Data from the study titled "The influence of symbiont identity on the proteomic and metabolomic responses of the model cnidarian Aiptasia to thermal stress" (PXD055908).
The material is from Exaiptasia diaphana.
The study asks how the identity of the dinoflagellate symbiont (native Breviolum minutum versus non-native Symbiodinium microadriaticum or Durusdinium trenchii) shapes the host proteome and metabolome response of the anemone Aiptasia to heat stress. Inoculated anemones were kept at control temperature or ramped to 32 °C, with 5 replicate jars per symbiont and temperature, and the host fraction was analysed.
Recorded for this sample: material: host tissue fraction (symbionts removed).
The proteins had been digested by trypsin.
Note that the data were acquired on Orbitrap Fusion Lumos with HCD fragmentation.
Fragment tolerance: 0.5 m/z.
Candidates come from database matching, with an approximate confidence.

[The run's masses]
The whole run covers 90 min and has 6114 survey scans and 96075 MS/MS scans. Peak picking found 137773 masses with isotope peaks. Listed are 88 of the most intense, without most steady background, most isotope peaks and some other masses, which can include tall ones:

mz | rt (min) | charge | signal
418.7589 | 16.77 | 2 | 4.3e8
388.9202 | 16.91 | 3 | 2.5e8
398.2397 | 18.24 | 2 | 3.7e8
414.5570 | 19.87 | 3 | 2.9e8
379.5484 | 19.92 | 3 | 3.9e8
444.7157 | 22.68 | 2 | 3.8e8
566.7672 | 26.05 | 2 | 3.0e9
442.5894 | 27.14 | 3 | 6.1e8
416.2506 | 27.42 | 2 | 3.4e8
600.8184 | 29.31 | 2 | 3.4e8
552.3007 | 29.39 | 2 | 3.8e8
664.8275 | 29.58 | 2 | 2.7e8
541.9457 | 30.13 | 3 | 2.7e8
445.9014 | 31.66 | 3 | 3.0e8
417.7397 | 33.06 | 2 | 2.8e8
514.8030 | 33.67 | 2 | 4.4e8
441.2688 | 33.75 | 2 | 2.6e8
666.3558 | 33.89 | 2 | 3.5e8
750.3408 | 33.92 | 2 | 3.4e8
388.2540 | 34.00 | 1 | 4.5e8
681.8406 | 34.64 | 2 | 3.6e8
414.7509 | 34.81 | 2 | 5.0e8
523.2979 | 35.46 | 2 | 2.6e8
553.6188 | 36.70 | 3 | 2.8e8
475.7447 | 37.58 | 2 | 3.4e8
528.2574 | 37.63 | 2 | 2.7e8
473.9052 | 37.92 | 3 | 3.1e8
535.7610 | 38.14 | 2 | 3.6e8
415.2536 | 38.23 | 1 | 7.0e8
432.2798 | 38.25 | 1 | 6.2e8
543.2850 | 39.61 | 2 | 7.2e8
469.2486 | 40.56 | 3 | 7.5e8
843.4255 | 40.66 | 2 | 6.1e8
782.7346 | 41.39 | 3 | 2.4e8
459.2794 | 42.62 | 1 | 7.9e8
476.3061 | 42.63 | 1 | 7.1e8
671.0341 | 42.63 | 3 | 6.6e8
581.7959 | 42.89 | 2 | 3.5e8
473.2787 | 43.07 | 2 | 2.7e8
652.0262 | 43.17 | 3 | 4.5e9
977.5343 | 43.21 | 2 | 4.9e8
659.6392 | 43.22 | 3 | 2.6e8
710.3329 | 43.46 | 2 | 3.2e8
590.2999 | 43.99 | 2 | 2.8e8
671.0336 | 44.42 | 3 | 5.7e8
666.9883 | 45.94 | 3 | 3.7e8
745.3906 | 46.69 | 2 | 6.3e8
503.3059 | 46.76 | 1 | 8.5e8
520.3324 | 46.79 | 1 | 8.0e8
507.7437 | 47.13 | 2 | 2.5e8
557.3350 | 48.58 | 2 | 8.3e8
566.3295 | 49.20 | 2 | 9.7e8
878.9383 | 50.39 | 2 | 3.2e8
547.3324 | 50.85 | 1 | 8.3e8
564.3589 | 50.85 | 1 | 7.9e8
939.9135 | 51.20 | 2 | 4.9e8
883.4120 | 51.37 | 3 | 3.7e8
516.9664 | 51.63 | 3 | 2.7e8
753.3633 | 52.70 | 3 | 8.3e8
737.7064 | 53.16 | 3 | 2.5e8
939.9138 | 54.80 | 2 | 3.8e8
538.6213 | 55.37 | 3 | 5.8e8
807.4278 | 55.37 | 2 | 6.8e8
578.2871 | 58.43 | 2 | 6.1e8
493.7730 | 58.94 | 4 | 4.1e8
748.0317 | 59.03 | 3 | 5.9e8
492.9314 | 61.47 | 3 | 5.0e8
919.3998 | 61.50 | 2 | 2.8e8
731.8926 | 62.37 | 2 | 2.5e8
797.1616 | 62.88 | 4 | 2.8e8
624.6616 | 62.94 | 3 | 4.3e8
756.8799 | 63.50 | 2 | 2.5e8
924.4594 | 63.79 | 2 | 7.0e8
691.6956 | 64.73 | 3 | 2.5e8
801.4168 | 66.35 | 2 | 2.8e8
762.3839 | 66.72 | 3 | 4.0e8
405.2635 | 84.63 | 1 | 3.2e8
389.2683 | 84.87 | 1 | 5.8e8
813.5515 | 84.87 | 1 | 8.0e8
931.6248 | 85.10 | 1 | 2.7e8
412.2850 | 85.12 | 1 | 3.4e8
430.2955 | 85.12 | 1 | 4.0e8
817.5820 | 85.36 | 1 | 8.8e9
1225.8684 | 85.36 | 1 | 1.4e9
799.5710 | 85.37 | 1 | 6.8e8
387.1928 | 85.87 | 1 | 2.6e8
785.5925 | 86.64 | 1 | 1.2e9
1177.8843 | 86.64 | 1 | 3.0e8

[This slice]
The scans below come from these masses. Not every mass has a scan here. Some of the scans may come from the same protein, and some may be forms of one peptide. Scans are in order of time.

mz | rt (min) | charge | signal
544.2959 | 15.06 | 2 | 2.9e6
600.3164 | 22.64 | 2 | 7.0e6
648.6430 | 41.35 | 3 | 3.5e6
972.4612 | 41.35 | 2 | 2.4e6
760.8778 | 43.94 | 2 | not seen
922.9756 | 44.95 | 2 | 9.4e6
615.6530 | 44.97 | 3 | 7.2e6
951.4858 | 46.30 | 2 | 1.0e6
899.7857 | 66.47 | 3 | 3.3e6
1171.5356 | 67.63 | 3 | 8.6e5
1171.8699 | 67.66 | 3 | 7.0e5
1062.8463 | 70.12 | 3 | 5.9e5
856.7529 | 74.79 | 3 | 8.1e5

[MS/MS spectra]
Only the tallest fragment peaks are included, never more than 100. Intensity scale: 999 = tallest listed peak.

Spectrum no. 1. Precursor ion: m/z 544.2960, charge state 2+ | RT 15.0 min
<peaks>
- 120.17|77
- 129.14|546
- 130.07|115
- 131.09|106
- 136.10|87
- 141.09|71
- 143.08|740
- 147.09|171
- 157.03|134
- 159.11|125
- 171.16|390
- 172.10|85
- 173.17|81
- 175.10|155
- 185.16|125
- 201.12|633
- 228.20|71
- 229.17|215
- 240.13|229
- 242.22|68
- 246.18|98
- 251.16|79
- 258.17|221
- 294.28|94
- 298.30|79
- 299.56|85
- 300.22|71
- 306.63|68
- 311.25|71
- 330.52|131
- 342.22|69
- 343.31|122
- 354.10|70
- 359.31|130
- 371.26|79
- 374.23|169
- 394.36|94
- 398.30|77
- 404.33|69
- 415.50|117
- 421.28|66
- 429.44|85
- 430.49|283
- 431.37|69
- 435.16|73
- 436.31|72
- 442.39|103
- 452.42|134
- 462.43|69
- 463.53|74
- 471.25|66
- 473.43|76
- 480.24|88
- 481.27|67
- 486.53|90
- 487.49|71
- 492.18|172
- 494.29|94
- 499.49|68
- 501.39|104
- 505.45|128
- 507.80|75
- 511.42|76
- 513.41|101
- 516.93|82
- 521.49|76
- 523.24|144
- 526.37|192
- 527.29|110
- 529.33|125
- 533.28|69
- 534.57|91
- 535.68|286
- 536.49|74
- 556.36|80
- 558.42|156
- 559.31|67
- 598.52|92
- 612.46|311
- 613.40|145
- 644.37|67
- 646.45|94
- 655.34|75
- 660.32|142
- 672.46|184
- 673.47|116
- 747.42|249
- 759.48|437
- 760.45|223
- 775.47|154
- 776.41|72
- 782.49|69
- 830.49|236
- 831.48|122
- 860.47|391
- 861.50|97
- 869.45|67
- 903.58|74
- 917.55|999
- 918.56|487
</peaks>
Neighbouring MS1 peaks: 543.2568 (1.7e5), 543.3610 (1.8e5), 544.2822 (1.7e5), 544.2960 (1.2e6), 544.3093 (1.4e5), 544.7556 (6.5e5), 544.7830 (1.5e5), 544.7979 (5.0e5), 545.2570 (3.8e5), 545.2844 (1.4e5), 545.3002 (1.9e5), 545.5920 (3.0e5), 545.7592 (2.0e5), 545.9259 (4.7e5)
First choice: AVSASNQALAR
Certainty: 0.99
Next best: none
From: Talin (A0A913YQ65)
Marked peaks:
a2: 143.08
b2: 171.16
y1: 175.10
y2-H2O: 228.20
y2-NH3: 229.17
b3-H2O: 240.13
y2: 246.18
b3: 258.17
b4-H2O: 311.25
y3-NH3: 342.22
y3: 359.31
b5-H2O: 398.30
y5: 558.42
y5 isotope: 559.31
y6-NH3: 655.34
y6: 672.46
y7: 759.48
y7 isotope: 760.45
y8: 830.49
y8 isotope: 831.48
y9: 917.55
y9 isotope: 918.56

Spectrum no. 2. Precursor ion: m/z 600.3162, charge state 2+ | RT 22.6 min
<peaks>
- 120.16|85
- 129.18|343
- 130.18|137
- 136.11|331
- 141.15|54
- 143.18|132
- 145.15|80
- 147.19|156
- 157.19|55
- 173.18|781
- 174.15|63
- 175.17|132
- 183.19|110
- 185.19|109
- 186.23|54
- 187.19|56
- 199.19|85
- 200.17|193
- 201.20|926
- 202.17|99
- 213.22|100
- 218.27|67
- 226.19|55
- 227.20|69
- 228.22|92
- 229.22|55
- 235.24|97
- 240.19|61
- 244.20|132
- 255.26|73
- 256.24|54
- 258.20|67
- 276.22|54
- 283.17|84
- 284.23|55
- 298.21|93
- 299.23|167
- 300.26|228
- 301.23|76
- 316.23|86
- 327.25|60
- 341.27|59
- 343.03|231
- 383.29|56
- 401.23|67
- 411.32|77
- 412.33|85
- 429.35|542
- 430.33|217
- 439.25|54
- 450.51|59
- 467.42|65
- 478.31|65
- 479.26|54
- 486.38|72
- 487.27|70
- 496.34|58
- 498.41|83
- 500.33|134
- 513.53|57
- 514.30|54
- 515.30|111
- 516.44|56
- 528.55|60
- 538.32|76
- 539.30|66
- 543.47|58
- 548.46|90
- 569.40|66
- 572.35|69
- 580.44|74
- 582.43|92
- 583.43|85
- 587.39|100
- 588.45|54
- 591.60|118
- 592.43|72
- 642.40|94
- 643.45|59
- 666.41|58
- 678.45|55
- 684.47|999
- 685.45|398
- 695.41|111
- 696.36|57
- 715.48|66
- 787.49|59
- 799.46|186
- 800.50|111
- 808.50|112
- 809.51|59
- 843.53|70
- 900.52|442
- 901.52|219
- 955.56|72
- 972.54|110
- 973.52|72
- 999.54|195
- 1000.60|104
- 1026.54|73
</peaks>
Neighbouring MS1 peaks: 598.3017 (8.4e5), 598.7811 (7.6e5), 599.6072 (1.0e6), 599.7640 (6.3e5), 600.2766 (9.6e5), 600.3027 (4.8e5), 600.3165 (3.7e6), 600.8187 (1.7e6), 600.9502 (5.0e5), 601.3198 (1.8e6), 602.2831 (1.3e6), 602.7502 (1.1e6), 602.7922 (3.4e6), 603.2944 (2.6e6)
First choice: SLVTDPSAPNAK
Certainty: 0.99
Next best: none
From: Talin (A0A913YQ65)
Marked peaks:
y1-H2O: 129.18
y1: 147.19
a2: 173.18
b2-H2O: 183.19
y2-H2O: 200.17
b2: 201.20
y2: 218.27
b3: 300.26
y7²⁺: 343.03
b4-H2O: 383.29
b4: 401.23
y4-H2O: 411.32
y4-NH3: 412.33
y4: 429.35
y4 isotope: 430.33
b5-H2O: 498.41
y5: 500.33
y6-H2O: 569.40
y6: 587.39
prec-H2O²⁺: 591.60
y7-H2O: 666.41
y7: 684.47
y7 isotope: 685.45
y8: 799.46
y8 isotope: 800.50
y9: 900.52
y9 isotope: 901.52
y10: 999.54
y10 isotope: 1000.60

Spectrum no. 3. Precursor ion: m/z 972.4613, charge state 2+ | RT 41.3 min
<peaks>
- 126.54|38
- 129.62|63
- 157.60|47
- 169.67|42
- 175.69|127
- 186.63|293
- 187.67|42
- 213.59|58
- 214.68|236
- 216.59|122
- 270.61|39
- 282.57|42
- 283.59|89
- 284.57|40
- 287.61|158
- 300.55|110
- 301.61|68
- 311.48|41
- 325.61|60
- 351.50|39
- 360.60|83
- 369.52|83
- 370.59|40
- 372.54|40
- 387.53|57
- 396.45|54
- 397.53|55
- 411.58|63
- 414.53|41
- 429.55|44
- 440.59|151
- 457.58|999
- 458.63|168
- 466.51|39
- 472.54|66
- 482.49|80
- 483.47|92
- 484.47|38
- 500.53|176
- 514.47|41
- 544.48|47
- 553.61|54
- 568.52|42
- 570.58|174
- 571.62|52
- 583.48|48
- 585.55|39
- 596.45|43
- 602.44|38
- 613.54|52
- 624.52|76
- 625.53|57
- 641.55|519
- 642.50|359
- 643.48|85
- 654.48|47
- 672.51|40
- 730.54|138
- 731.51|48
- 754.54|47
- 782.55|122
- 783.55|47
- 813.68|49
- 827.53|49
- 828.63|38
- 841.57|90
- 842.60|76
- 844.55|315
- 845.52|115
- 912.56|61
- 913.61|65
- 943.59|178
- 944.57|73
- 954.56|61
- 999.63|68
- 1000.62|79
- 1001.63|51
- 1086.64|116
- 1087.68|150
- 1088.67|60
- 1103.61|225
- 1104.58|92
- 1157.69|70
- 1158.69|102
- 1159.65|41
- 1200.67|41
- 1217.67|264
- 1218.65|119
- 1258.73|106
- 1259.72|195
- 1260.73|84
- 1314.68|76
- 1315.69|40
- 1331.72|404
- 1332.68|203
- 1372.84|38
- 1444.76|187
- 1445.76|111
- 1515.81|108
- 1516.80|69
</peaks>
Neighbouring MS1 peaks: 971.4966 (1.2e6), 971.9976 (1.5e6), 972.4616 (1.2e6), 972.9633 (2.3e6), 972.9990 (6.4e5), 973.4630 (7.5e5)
First choice: NVSQALNNC(cam)VNC(cam)LPGQR
Certainty: 0.99
Next best: none
From: Talin (A0A913YQ65)
Marked peaks:
y4: 457.58
y4 isotope: 458.63
b5-H2O: 482.49
b5-NH3: 483.47
b5-NH3 isotope: 484.47
b5: 500.53
y5: 570.58
y5 isotope: 571.62
a6: 585.55
b6-NH3: 596.45
b6: 613.54
y6: 730.54
y6 isotope: 731.51
y7-NH3: 827.53
b8: 841.57
y7: 844.55
y7 isotope: 845.52
y8: 943.59
y8 isotope: 944.57
y9-NH3: 1086.64
y9: 1103.61
y9 isotope: 1104.58
y10-NH3: 1200.67
y10: 1217.67
y10 isotope: 1218.65
y11-NH3: 1314.68
y11-NH3 isotope: 1315.69
y11: 1331.72
y11 isotope: 1332.68
y12: 1444.76
y12 isotope: 1445.76
y13: 1515.81
y13 isotope: 1516.80

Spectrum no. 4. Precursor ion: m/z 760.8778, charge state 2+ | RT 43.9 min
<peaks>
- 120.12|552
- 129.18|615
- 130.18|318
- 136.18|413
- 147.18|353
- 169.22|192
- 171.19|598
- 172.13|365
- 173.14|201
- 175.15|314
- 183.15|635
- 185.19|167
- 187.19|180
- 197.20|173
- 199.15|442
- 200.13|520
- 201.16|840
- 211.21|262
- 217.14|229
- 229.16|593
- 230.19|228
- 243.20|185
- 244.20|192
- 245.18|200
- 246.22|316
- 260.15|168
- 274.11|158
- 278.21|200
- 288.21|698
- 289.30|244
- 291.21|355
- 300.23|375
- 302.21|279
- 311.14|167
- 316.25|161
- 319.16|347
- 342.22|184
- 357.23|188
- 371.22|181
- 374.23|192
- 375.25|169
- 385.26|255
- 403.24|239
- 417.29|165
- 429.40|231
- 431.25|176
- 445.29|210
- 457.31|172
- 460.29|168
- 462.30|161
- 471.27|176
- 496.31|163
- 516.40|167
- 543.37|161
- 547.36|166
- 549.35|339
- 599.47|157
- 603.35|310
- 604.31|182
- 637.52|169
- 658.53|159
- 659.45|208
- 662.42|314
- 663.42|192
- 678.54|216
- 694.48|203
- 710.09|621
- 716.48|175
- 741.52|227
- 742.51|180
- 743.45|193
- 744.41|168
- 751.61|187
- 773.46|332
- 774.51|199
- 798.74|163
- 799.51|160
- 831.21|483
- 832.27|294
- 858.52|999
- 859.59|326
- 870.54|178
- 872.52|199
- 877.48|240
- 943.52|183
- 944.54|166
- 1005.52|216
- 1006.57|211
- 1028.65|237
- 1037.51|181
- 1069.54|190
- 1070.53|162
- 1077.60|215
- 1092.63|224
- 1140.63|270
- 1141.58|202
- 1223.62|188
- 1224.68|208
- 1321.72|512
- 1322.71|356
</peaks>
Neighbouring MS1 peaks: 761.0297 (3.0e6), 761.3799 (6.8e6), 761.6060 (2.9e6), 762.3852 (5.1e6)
First choice: DLAESM(ox)PVISDSIK
Certainty: 0.98
Next best: none
From: Talin (A0A913YQ65)
Marked peaks:
y1-H2O: 129.18
y1: 147.18
a2: 201.16
b2-H2O: 211.21
b2: 229.16
y2-NH3: 243.20
y2: 260.15
b3: 300.23
b4: 429.40
y4-NH3: 445.29
y4: 462.30
b5: 516.40
y5: 549.35
y6: 662.42
y7-H2O: 743.45
y8: 858.52
y8 isotope: 859.59
y9: 1005.52
y10: 1092.63

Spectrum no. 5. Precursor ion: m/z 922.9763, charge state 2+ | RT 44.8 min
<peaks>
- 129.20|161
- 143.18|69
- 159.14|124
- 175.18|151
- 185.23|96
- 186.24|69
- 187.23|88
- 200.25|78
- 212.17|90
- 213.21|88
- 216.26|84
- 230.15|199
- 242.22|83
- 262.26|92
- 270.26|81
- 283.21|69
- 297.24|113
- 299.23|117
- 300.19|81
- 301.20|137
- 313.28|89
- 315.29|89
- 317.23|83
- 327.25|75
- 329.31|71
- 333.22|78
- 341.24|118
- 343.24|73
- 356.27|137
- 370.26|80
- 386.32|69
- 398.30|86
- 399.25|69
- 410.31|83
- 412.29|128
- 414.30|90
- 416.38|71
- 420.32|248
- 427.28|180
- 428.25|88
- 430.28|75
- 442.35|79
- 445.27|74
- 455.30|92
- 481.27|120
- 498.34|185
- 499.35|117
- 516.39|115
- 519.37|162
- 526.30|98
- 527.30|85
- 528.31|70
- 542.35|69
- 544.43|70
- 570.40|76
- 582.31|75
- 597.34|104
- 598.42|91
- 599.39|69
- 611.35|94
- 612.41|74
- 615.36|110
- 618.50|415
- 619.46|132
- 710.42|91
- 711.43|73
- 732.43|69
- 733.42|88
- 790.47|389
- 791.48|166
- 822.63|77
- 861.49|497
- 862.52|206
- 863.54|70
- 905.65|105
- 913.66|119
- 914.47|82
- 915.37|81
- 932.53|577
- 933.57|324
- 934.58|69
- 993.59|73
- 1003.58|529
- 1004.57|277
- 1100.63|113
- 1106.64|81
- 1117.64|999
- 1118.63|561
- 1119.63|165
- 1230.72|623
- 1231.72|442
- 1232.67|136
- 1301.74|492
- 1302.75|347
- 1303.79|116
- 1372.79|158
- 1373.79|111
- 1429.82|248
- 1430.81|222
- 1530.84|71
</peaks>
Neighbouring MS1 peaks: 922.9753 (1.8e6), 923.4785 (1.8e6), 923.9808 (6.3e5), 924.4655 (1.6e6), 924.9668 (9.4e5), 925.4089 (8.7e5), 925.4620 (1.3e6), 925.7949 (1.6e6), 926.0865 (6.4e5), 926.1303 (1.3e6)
First choice: VSQTGAALNAAAGDVVSASR
Certainty: 0.99
Next best: none
From: Talin (A0A913YQ65)
Marked peaks:
a2: 159.14
y1: 175.18
b2: 187.23
y2: 262.26
b3-H2O: 297.24
b3 or y3-H2O: 315.29
y3: 333.22
b4-H2O: 398.30
b4: 416.38
y4: 420.32
a5: 445.27
b5-H2O: 455.30
a6: 516.39
y5: 519.37
b6-H2O: 526.30
b6: 544.43
b7-H2O: 597.34
b7: 615.36
y6: 618.50
y6 isotope: 619.46
b8-H2O: 710.42
y7: 733.42
y8: 790.47
y8 isotope: 791.48
y9: 861.49
y9 isotope: 862.52
b10: 913.66
b10 isotope: 914.47
y10: 932.53
y10 isotope: 933.57
y11: 1003.58
y11 isotope: 1004.57
y12-NH3: 1100.63
y12: 1117.64
y12 isotope: 1118.63
y13: 1230.72
y13 isotope: 1231.72
y14: 1301.74
y14 isotope: 1302.75
y15: 1372.79
y15 isotope: 1373.79
y16: 1429.82
y16 isotope: 1430.81
y17: 1530.84

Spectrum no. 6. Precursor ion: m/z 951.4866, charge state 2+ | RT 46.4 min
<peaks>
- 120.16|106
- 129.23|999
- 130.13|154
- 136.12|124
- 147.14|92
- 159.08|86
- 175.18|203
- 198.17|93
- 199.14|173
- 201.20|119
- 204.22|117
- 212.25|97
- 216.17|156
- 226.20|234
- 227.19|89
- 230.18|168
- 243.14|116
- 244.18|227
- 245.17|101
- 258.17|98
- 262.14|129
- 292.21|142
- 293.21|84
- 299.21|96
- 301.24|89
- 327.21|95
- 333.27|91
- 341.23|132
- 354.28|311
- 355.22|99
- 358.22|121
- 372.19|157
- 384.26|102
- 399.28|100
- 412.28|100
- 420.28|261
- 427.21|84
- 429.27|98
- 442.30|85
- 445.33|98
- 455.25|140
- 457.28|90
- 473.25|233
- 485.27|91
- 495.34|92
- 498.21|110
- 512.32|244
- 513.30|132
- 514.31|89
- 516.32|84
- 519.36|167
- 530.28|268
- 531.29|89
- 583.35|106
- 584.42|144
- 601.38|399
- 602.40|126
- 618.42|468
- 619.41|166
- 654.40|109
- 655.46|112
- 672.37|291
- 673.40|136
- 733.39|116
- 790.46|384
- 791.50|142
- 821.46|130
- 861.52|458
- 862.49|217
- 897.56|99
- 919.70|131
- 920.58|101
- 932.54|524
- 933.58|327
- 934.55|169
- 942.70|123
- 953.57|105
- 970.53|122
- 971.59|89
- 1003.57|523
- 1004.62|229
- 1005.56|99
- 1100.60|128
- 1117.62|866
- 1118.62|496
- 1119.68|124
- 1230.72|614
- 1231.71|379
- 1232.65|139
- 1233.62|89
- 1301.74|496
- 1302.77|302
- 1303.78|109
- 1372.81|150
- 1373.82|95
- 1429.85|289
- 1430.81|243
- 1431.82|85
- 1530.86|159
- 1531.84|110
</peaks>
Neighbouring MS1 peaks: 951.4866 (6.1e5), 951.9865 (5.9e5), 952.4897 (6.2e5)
First choice: (cam)-VSQTGAALNAAAGDVVSASR
Certainty: 0.35
Next best: anything else, probability 0.65
From: Talin (A0A913YQ65), if the peptide is right
Marked peaks:
a1: 129.23
y1: 175.18
a2: 216.17
b2-H2O: 226.20
b2: 244.18
y2: 262.14
y3: 333.27
b3-H2O: 354.28
b3: 372.19
y4: 420.28
a4: 445.33
b4-H2O: 455.25
b4: 473.25
b5-H2O: 512.32
y5: 519.36
b5: 530.28
b5 isotope: 531.29
b6-H2O: 583.35
b6-NH3: 584.42
b6: 601.38
b6 isotope: 602.40
y6: 618.42
y6 isotope: 619.41
b7-H2O: 654.40
b7: 672.37
b7 isotope: 673.40
y7: 733.39
y8: 790.46
y8 isotope: 791.50
y9: 861.52
y9 isotope: 862.49
y10: 932.54
y10 isotope: 933.58
prec-H2O²⁺: 942.70
b10-NH3: 953.57
b10: 970.53
b10 isotope: 971.59
y11: 1003.57
y11 isotope: 1004.62
y12-NH3: 1100.60
y12: 1117.62
y12 isotope: 1118.62
y13: 1230.72
y13 isotope: 1231.71
y14: 1301.74
y14 isotope: 1302.77
y15: 1372.81
y15 isotope: 1373.82
y16: 1429.85
y16 isotope: 1430.81
y17: 1530.86
y17 isotope: 1531.84

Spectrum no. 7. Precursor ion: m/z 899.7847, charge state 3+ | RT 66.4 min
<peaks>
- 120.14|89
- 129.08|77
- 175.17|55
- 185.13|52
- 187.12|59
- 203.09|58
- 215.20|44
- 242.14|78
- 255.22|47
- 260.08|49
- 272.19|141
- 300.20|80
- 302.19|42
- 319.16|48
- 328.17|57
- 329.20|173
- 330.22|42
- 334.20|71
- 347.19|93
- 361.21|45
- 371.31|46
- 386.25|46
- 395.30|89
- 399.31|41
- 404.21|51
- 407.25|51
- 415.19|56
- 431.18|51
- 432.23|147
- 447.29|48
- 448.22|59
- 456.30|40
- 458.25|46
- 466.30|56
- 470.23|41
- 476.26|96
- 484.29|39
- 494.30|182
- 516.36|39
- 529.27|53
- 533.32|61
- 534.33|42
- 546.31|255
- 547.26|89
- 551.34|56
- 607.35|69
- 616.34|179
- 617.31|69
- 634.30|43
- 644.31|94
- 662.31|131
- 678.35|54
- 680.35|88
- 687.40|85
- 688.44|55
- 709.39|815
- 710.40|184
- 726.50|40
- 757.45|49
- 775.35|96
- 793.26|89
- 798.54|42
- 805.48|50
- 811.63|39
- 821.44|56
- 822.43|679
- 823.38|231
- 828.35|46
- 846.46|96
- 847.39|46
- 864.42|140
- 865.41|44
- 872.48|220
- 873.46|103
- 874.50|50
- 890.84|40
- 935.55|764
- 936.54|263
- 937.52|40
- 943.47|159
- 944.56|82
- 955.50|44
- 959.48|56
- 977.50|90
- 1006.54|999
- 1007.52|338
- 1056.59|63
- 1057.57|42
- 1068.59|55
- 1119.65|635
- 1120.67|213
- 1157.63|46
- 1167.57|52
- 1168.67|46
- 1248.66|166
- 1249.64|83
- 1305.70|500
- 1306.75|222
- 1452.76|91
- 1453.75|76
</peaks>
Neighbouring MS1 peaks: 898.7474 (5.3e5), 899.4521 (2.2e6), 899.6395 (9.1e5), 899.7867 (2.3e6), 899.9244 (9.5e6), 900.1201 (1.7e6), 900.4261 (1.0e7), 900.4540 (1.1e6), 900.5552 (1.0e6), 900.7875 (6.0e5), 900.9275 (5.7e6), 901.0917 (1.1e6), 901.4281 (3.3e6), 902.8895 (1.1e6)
First choice: KFSVSYQDLVDSGLTLAGQAPDDAAK at M+1
Certainty: 0.90
Next best: none
From: Talin (A0A913YQ65)
Marked peaks:
immonium F: 120.14
y1-H2O: 129.08
y3-NH3: 272.19
y4-H2O: 386.25
y4: 404.21
y6: 616.34
y6 isotope: 617.31
y7: 687.40
b7-H2O: 822.43
b7-H2O isotope: 823.38
y9: 872.48
y9 isotope: 873.46
y10: 943.47
y10 isotope: 944.56
b8: 955.50
y11: 1056.59
y11 isotope: 1057.57
b9: 1068.59
y12: 1157.63

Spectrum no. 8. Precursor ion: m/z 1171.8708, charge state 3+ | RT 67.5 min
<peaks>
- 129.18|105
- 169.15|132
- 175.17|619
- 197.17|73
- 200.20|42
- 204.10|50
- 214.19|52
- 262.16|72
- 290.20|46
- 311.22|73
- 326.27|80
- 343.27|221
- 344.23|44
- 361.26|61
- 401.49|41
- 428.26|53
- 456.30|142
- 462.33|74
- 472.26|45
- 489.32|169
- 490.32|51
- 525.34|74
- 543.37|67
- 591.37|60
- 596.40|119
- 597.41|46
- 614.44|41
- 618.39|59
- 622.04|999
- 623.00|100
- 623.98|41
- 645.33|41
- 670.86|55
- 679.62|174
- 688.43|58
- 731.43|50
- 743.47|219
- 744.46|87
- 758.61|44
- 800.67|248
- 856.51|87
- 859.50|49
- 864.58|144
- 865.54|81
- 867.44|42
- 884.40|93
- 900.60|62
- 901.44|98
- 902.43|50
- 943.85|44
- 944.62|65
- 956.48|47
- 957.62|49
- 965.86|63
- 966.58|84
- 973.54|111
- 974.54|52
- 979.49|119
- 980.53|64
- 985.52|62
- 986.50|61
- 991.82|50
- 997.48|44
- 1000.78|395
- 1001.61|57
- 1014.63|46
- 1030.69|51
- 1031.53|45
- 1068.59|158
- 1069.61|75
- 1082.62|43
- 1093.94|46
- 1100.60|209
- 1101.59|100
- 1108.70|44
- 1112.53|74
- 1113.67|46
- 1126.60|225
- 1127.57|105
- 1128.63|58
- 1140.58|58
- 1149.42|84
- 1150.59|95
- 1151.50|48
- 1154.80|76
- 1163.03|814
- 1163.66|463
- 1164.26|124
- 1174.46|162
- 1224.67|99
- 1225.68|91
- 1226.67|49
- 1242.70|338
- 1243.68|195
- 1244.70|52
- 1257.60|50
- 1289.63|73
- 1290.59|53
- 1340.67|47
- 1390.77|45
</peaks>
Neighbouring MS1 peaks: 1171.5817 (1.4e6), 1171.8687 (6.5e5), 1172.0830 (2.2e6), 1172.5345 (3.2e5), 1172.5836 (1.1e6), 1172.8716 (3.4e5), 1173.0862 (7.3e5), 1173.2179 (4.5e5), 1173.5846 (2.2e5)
First choice: NIQAM(ox)NNVLENPVEPVNDDTYFDC(cam)LETVSR at M+1
Certainty: 0.99
Next best: none
From: Talin (A0A913YQ65)
Marked peaks:
y1: 175.17
a2: 200.20
y2: 262.16
y3-H2O: 343.27
y3: 361.26
y4: 462.33
y5: 591.37
b6: 688.43
y7: 864.58
y7 isotope: 865.54
b8-NH3: 884.40
b8: 901.44
b8 isotope: 902.43
y8: 979.49
y8 isotope: 980.53
b9-NH3: 997.48
b9: 1014.63
y17²⁺: 1030.69
b20²⁺: 1112.53
y9: 1126.60
y9 isotope: 1127.57
b11: 1257.60
y10: 1289.63
y10 isotope: 1290.59
y11: 1390.77

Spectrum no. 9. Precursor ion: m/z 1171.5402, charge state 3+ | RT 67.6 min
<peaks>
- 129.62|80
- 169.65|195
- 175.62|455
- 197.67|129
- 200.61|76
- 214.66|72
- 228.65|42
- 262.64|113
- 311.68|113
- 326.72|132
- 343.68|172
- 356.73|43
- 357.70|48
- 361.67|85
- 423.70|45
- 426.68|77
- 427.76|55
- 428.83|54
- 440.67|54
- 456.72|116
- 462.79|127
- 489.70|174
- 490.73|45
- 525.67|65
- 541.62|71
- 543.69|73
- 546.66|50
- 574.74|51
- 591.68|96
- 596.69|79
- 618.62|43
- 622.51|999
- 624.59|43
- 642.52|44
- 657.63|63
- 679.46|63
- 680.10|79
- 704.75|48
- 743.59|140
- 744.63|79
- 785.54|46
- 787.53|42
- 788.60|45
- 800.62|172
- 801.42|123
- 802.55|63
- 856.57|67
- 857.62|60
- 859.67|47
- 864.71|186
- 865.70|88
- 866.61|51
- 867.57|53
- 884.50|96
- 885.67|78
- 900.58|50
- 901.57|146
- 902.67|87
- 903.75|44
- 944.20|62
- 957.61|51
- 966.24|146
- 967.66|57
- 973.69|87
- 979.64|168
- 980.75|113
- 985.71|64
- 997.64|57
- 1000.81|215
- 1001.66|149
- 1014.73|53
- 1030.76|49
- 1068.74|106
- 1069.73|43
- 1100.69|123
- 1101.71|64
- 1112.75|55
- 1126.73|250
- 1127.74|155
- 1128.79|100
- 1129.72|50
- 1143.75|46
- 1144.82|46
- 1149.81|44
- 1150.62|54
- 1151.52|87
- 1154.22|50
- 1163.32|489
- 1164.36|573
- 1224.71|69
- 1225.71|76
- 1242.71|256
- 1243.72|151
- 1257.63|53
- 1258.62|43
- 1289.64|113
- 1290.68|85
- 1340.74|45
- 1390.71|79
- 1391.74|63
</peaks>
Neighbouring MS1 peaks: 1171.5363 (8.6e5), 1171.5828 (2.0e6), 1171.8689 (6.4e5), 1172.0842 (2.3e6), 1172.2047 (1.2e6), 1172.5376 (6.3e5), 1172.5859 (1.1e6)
First choice: NIQAM(ox)NNVLENPVEPVNDDTYFDC(cam)LETVSR
Certainty: 0.99
Next best: none
From: Talin (A0A913YQ65)
Marked peaks:
y5: 591.68
y6: 704.75
b7-NH3: 785.54
y7: 864.71
y7 isotope: 865.70
b8-NH3: 884.50
b8: 901.57
b8 isotope: 902.67
y16²⁺: 966.24
y8: 979.64
y8 isotope: 980.75
b9-NH3: 997.64
b9: 1014.73
y17²⁺: 1030.76
b20²⁺: 1112.75
y9: 1126.73
y9 isotope: 1127.74
b10: 1143.75
b11: 1257.63
b11 isotope: 1258.62
y10: 1289.64
y10 isotope: 1290.68
y11: 1390.71
y11 isotope: 1391.74

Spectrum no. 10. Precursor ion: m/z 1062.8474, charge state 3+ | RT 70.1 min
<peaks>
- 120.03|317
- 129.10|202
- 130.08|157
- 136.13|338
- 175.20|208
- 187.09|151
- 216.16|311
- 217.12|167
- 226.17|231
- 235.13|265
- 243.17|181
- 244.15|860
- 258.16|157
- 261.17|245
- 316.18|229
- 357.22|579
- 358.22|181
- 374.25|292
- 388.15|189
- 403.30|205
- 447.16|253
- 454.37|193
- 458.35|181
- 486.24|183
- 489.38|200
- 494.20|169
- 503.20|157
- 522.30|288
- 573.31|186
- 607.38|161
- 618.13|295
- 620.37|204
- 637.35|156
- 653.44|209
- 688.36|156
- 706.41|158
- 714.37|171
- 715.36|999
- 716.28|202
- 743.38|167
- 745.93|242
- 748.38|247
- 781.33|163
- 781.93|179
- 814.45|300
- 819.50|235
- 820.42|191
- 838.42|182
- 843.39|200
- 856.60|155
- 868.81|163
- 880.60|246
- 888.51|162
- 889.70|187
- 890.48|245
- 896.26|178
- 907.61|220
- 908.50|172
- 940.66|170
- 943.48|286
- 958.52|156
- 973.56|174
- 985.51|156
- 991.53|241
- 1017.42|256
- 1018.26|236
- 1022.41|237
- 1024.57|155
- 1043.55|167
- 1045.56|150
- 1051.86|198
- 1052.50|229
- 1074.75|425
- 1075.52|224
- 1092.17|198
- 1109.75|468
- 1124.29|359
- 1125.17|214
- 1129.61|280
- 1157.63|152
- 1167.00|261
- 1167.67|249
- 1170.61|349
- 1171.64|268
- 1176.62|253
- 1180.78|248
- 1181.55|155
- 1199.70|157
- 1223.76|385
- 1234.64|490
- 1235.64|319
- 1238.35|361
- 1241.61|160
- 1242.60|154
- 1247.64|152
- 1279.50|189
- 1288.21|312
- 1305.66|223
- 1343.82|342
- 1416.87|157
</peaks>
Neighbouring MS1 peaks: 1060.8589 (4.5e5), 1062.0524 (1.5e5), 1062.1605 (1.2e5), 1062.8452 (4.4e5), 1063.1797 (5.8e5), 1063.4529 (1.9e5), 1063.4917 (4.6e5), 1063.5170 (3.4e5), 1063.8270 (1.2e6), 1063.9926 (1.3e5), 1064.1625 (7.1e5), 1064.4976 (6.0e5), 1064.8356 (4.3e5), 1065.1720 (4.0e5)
First choice: FSVSYQDLVDSGLTLAGQAPDDAAKDTM(ox)VR
Certainty: 0.99
Next best: none
From: Talin (A0A913YQ65)
Marked peaks:
immonium F: 120.03
immonium Y: 136.13
y1: 175.20
b2: 235.13
b3-H2O: 316.18
b4-H2O or y3-H2O: 403.30
y8²⁺: 454.37
y4: 522.30
y5: 637.35
y12²⁺: 653.44
y15²⁺: 781.33
y17²⁺: 888.51
y8-NH3: 890.48
y8: 907.61
b8: 940.66
y19²⁺: 973.56
y9 or b9-NH3: 1022.41
y21²⁺: 1074.75
y22²⁺: 1124.29
y23²⁺: 1180.78
y11: 1234.64
y11 isotope: 1235.64
y24²⁺: 1238.35
b11: 1241.61
b11 isotope: 1242.60
y12: 1305.66

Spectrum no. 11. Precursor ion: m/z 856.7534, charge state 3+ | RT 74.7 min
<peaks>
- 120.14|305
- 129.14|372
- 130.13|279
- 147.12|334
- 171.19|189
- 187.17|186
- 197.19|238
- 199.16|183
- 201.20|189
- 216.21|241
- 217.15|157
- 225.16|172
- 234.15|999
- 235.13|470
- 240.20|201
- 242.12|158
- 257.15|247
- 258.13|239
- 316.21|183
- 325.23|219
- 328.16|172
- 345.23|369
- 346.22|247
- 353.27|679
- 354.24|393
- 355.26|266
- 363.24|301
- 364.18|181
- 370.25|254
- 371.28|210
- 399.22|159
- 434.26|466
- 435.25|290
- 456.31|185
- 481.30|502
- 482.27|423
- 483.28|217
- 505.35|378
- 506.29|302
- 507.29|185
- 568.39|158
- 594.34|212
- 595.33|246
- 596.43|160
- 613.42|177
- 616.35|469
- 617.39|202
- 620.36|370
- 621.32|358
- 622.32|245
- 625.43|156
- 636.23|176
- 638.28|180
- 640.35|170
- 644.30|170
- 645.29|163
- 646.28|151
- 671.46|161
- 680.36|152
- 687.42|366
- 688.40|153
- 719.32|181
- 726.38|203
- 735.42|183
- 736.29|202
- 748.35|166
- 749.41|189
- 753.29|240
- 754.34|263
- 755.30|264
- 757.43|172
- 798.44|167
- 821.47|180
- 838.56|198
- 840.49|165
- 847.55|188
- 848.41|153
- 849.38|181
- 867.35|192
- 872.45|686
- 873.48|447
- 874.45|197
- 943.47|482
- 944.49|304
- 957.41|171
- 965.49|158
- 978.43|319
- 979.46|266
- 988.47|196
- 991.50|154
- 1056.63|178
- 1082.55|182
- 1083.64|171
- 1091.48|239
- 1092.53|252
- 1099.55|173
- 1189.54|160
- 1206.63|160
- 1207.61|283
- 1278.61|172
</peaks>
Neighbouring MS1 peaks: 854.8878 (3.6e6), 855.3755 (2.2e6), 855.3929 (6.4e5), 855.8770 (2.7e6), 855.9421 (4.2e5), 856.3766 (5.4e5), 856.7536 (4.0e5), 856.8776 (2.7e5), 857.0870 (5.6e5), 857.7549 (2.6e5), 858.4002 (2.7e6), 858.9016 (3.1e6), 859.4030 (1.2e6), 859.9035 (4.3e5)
First choice: FSVSYQDLVDSGLTLAGQAPDDAAK
Certainty: 0.90
Next best: none
From: Talin (A0A913YQ65)
Marked peaks:
immonium F: 120.14
y1-H2O: 129.14
y1: 147.12
b3-H2O: 316.21
y6: 616.35
y6 isotope: 617.39
y7: 687.42
y7 isotope: 688.40
y8-NH3: 798.44
y9: 872.45
y9 isotope: 873.48
y10: 943.47
y10 isotope: 944.49
y11: 1056.63

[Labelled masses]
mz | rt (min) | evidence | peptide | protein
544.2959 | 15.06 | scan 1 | AVSASNQALAR | Talin (A0A913YQ65)
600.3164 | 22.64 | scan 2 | SLVTDPSAPNAK | Talin (A0A913YQ65)
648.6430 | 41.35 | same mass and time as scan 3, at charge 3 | NVSQALNNC(cam)VNC(cam)LPGQR | Talin (A0A913YQ65)
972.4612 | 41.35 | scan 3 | NVSQALNNC(cam)VNC(cam)LPGQR | Talin (A0A913YQ65)
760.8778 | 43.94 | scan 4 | DLAESM(ox)PVISDSIK | Talin (A0A913YQ65)
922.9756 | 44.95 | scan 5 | VSQTGAALNAAAGDVVSASR | Talin (A0A913YQ65)
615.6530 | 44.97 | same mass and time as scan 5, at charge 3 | VSQTGAALNAAAGDVVSASR | Talin (A0A913YQ65)
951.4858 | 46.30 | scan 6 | (cam)-VSQTGAALNAAAGDVVSASR (only a guess) | Talin (A0A913YQ65), if the peptide is right
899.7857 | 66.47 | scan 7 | KFSVSYQDLVDSGLTLAGQAPDDAAK at M+1 | Talin (A0A913YQ65)
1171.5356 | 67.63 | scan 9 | NIQAM(ox)NNVLENPVEPVNDDTYFDC(cam)LETVSR | Talin (A0A913YQ65)
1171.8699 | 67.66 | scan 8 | NIQAM(ox)NNVLENPVEPVNDDTYFDC(cam)LETVSR at M+1 | Talin (A0A913YQ65)
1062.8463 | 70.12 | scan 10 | FSVSYQDLVDSGLTLAGQAPDDAAKDTM(ox)VR | Talin (A0A913YQ65)
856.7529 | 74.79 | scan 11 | FSVSYQDLVDSGLTLAGQAPDDAAK | Talin (A0A913YQ65)

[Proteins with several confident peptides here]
- Scans 1, 2, 3, 4, 5, 7, 8, 9, 10 and 11: 9 peptides of Talin (A0A913YQ65). These scans cover residues 1213-1229, 1237-1247, 1264-1283, 1295-1325, 1343-1354, 1391-1420 and 1424-1437 of its 2512 residues. Scan 6 may belong here too.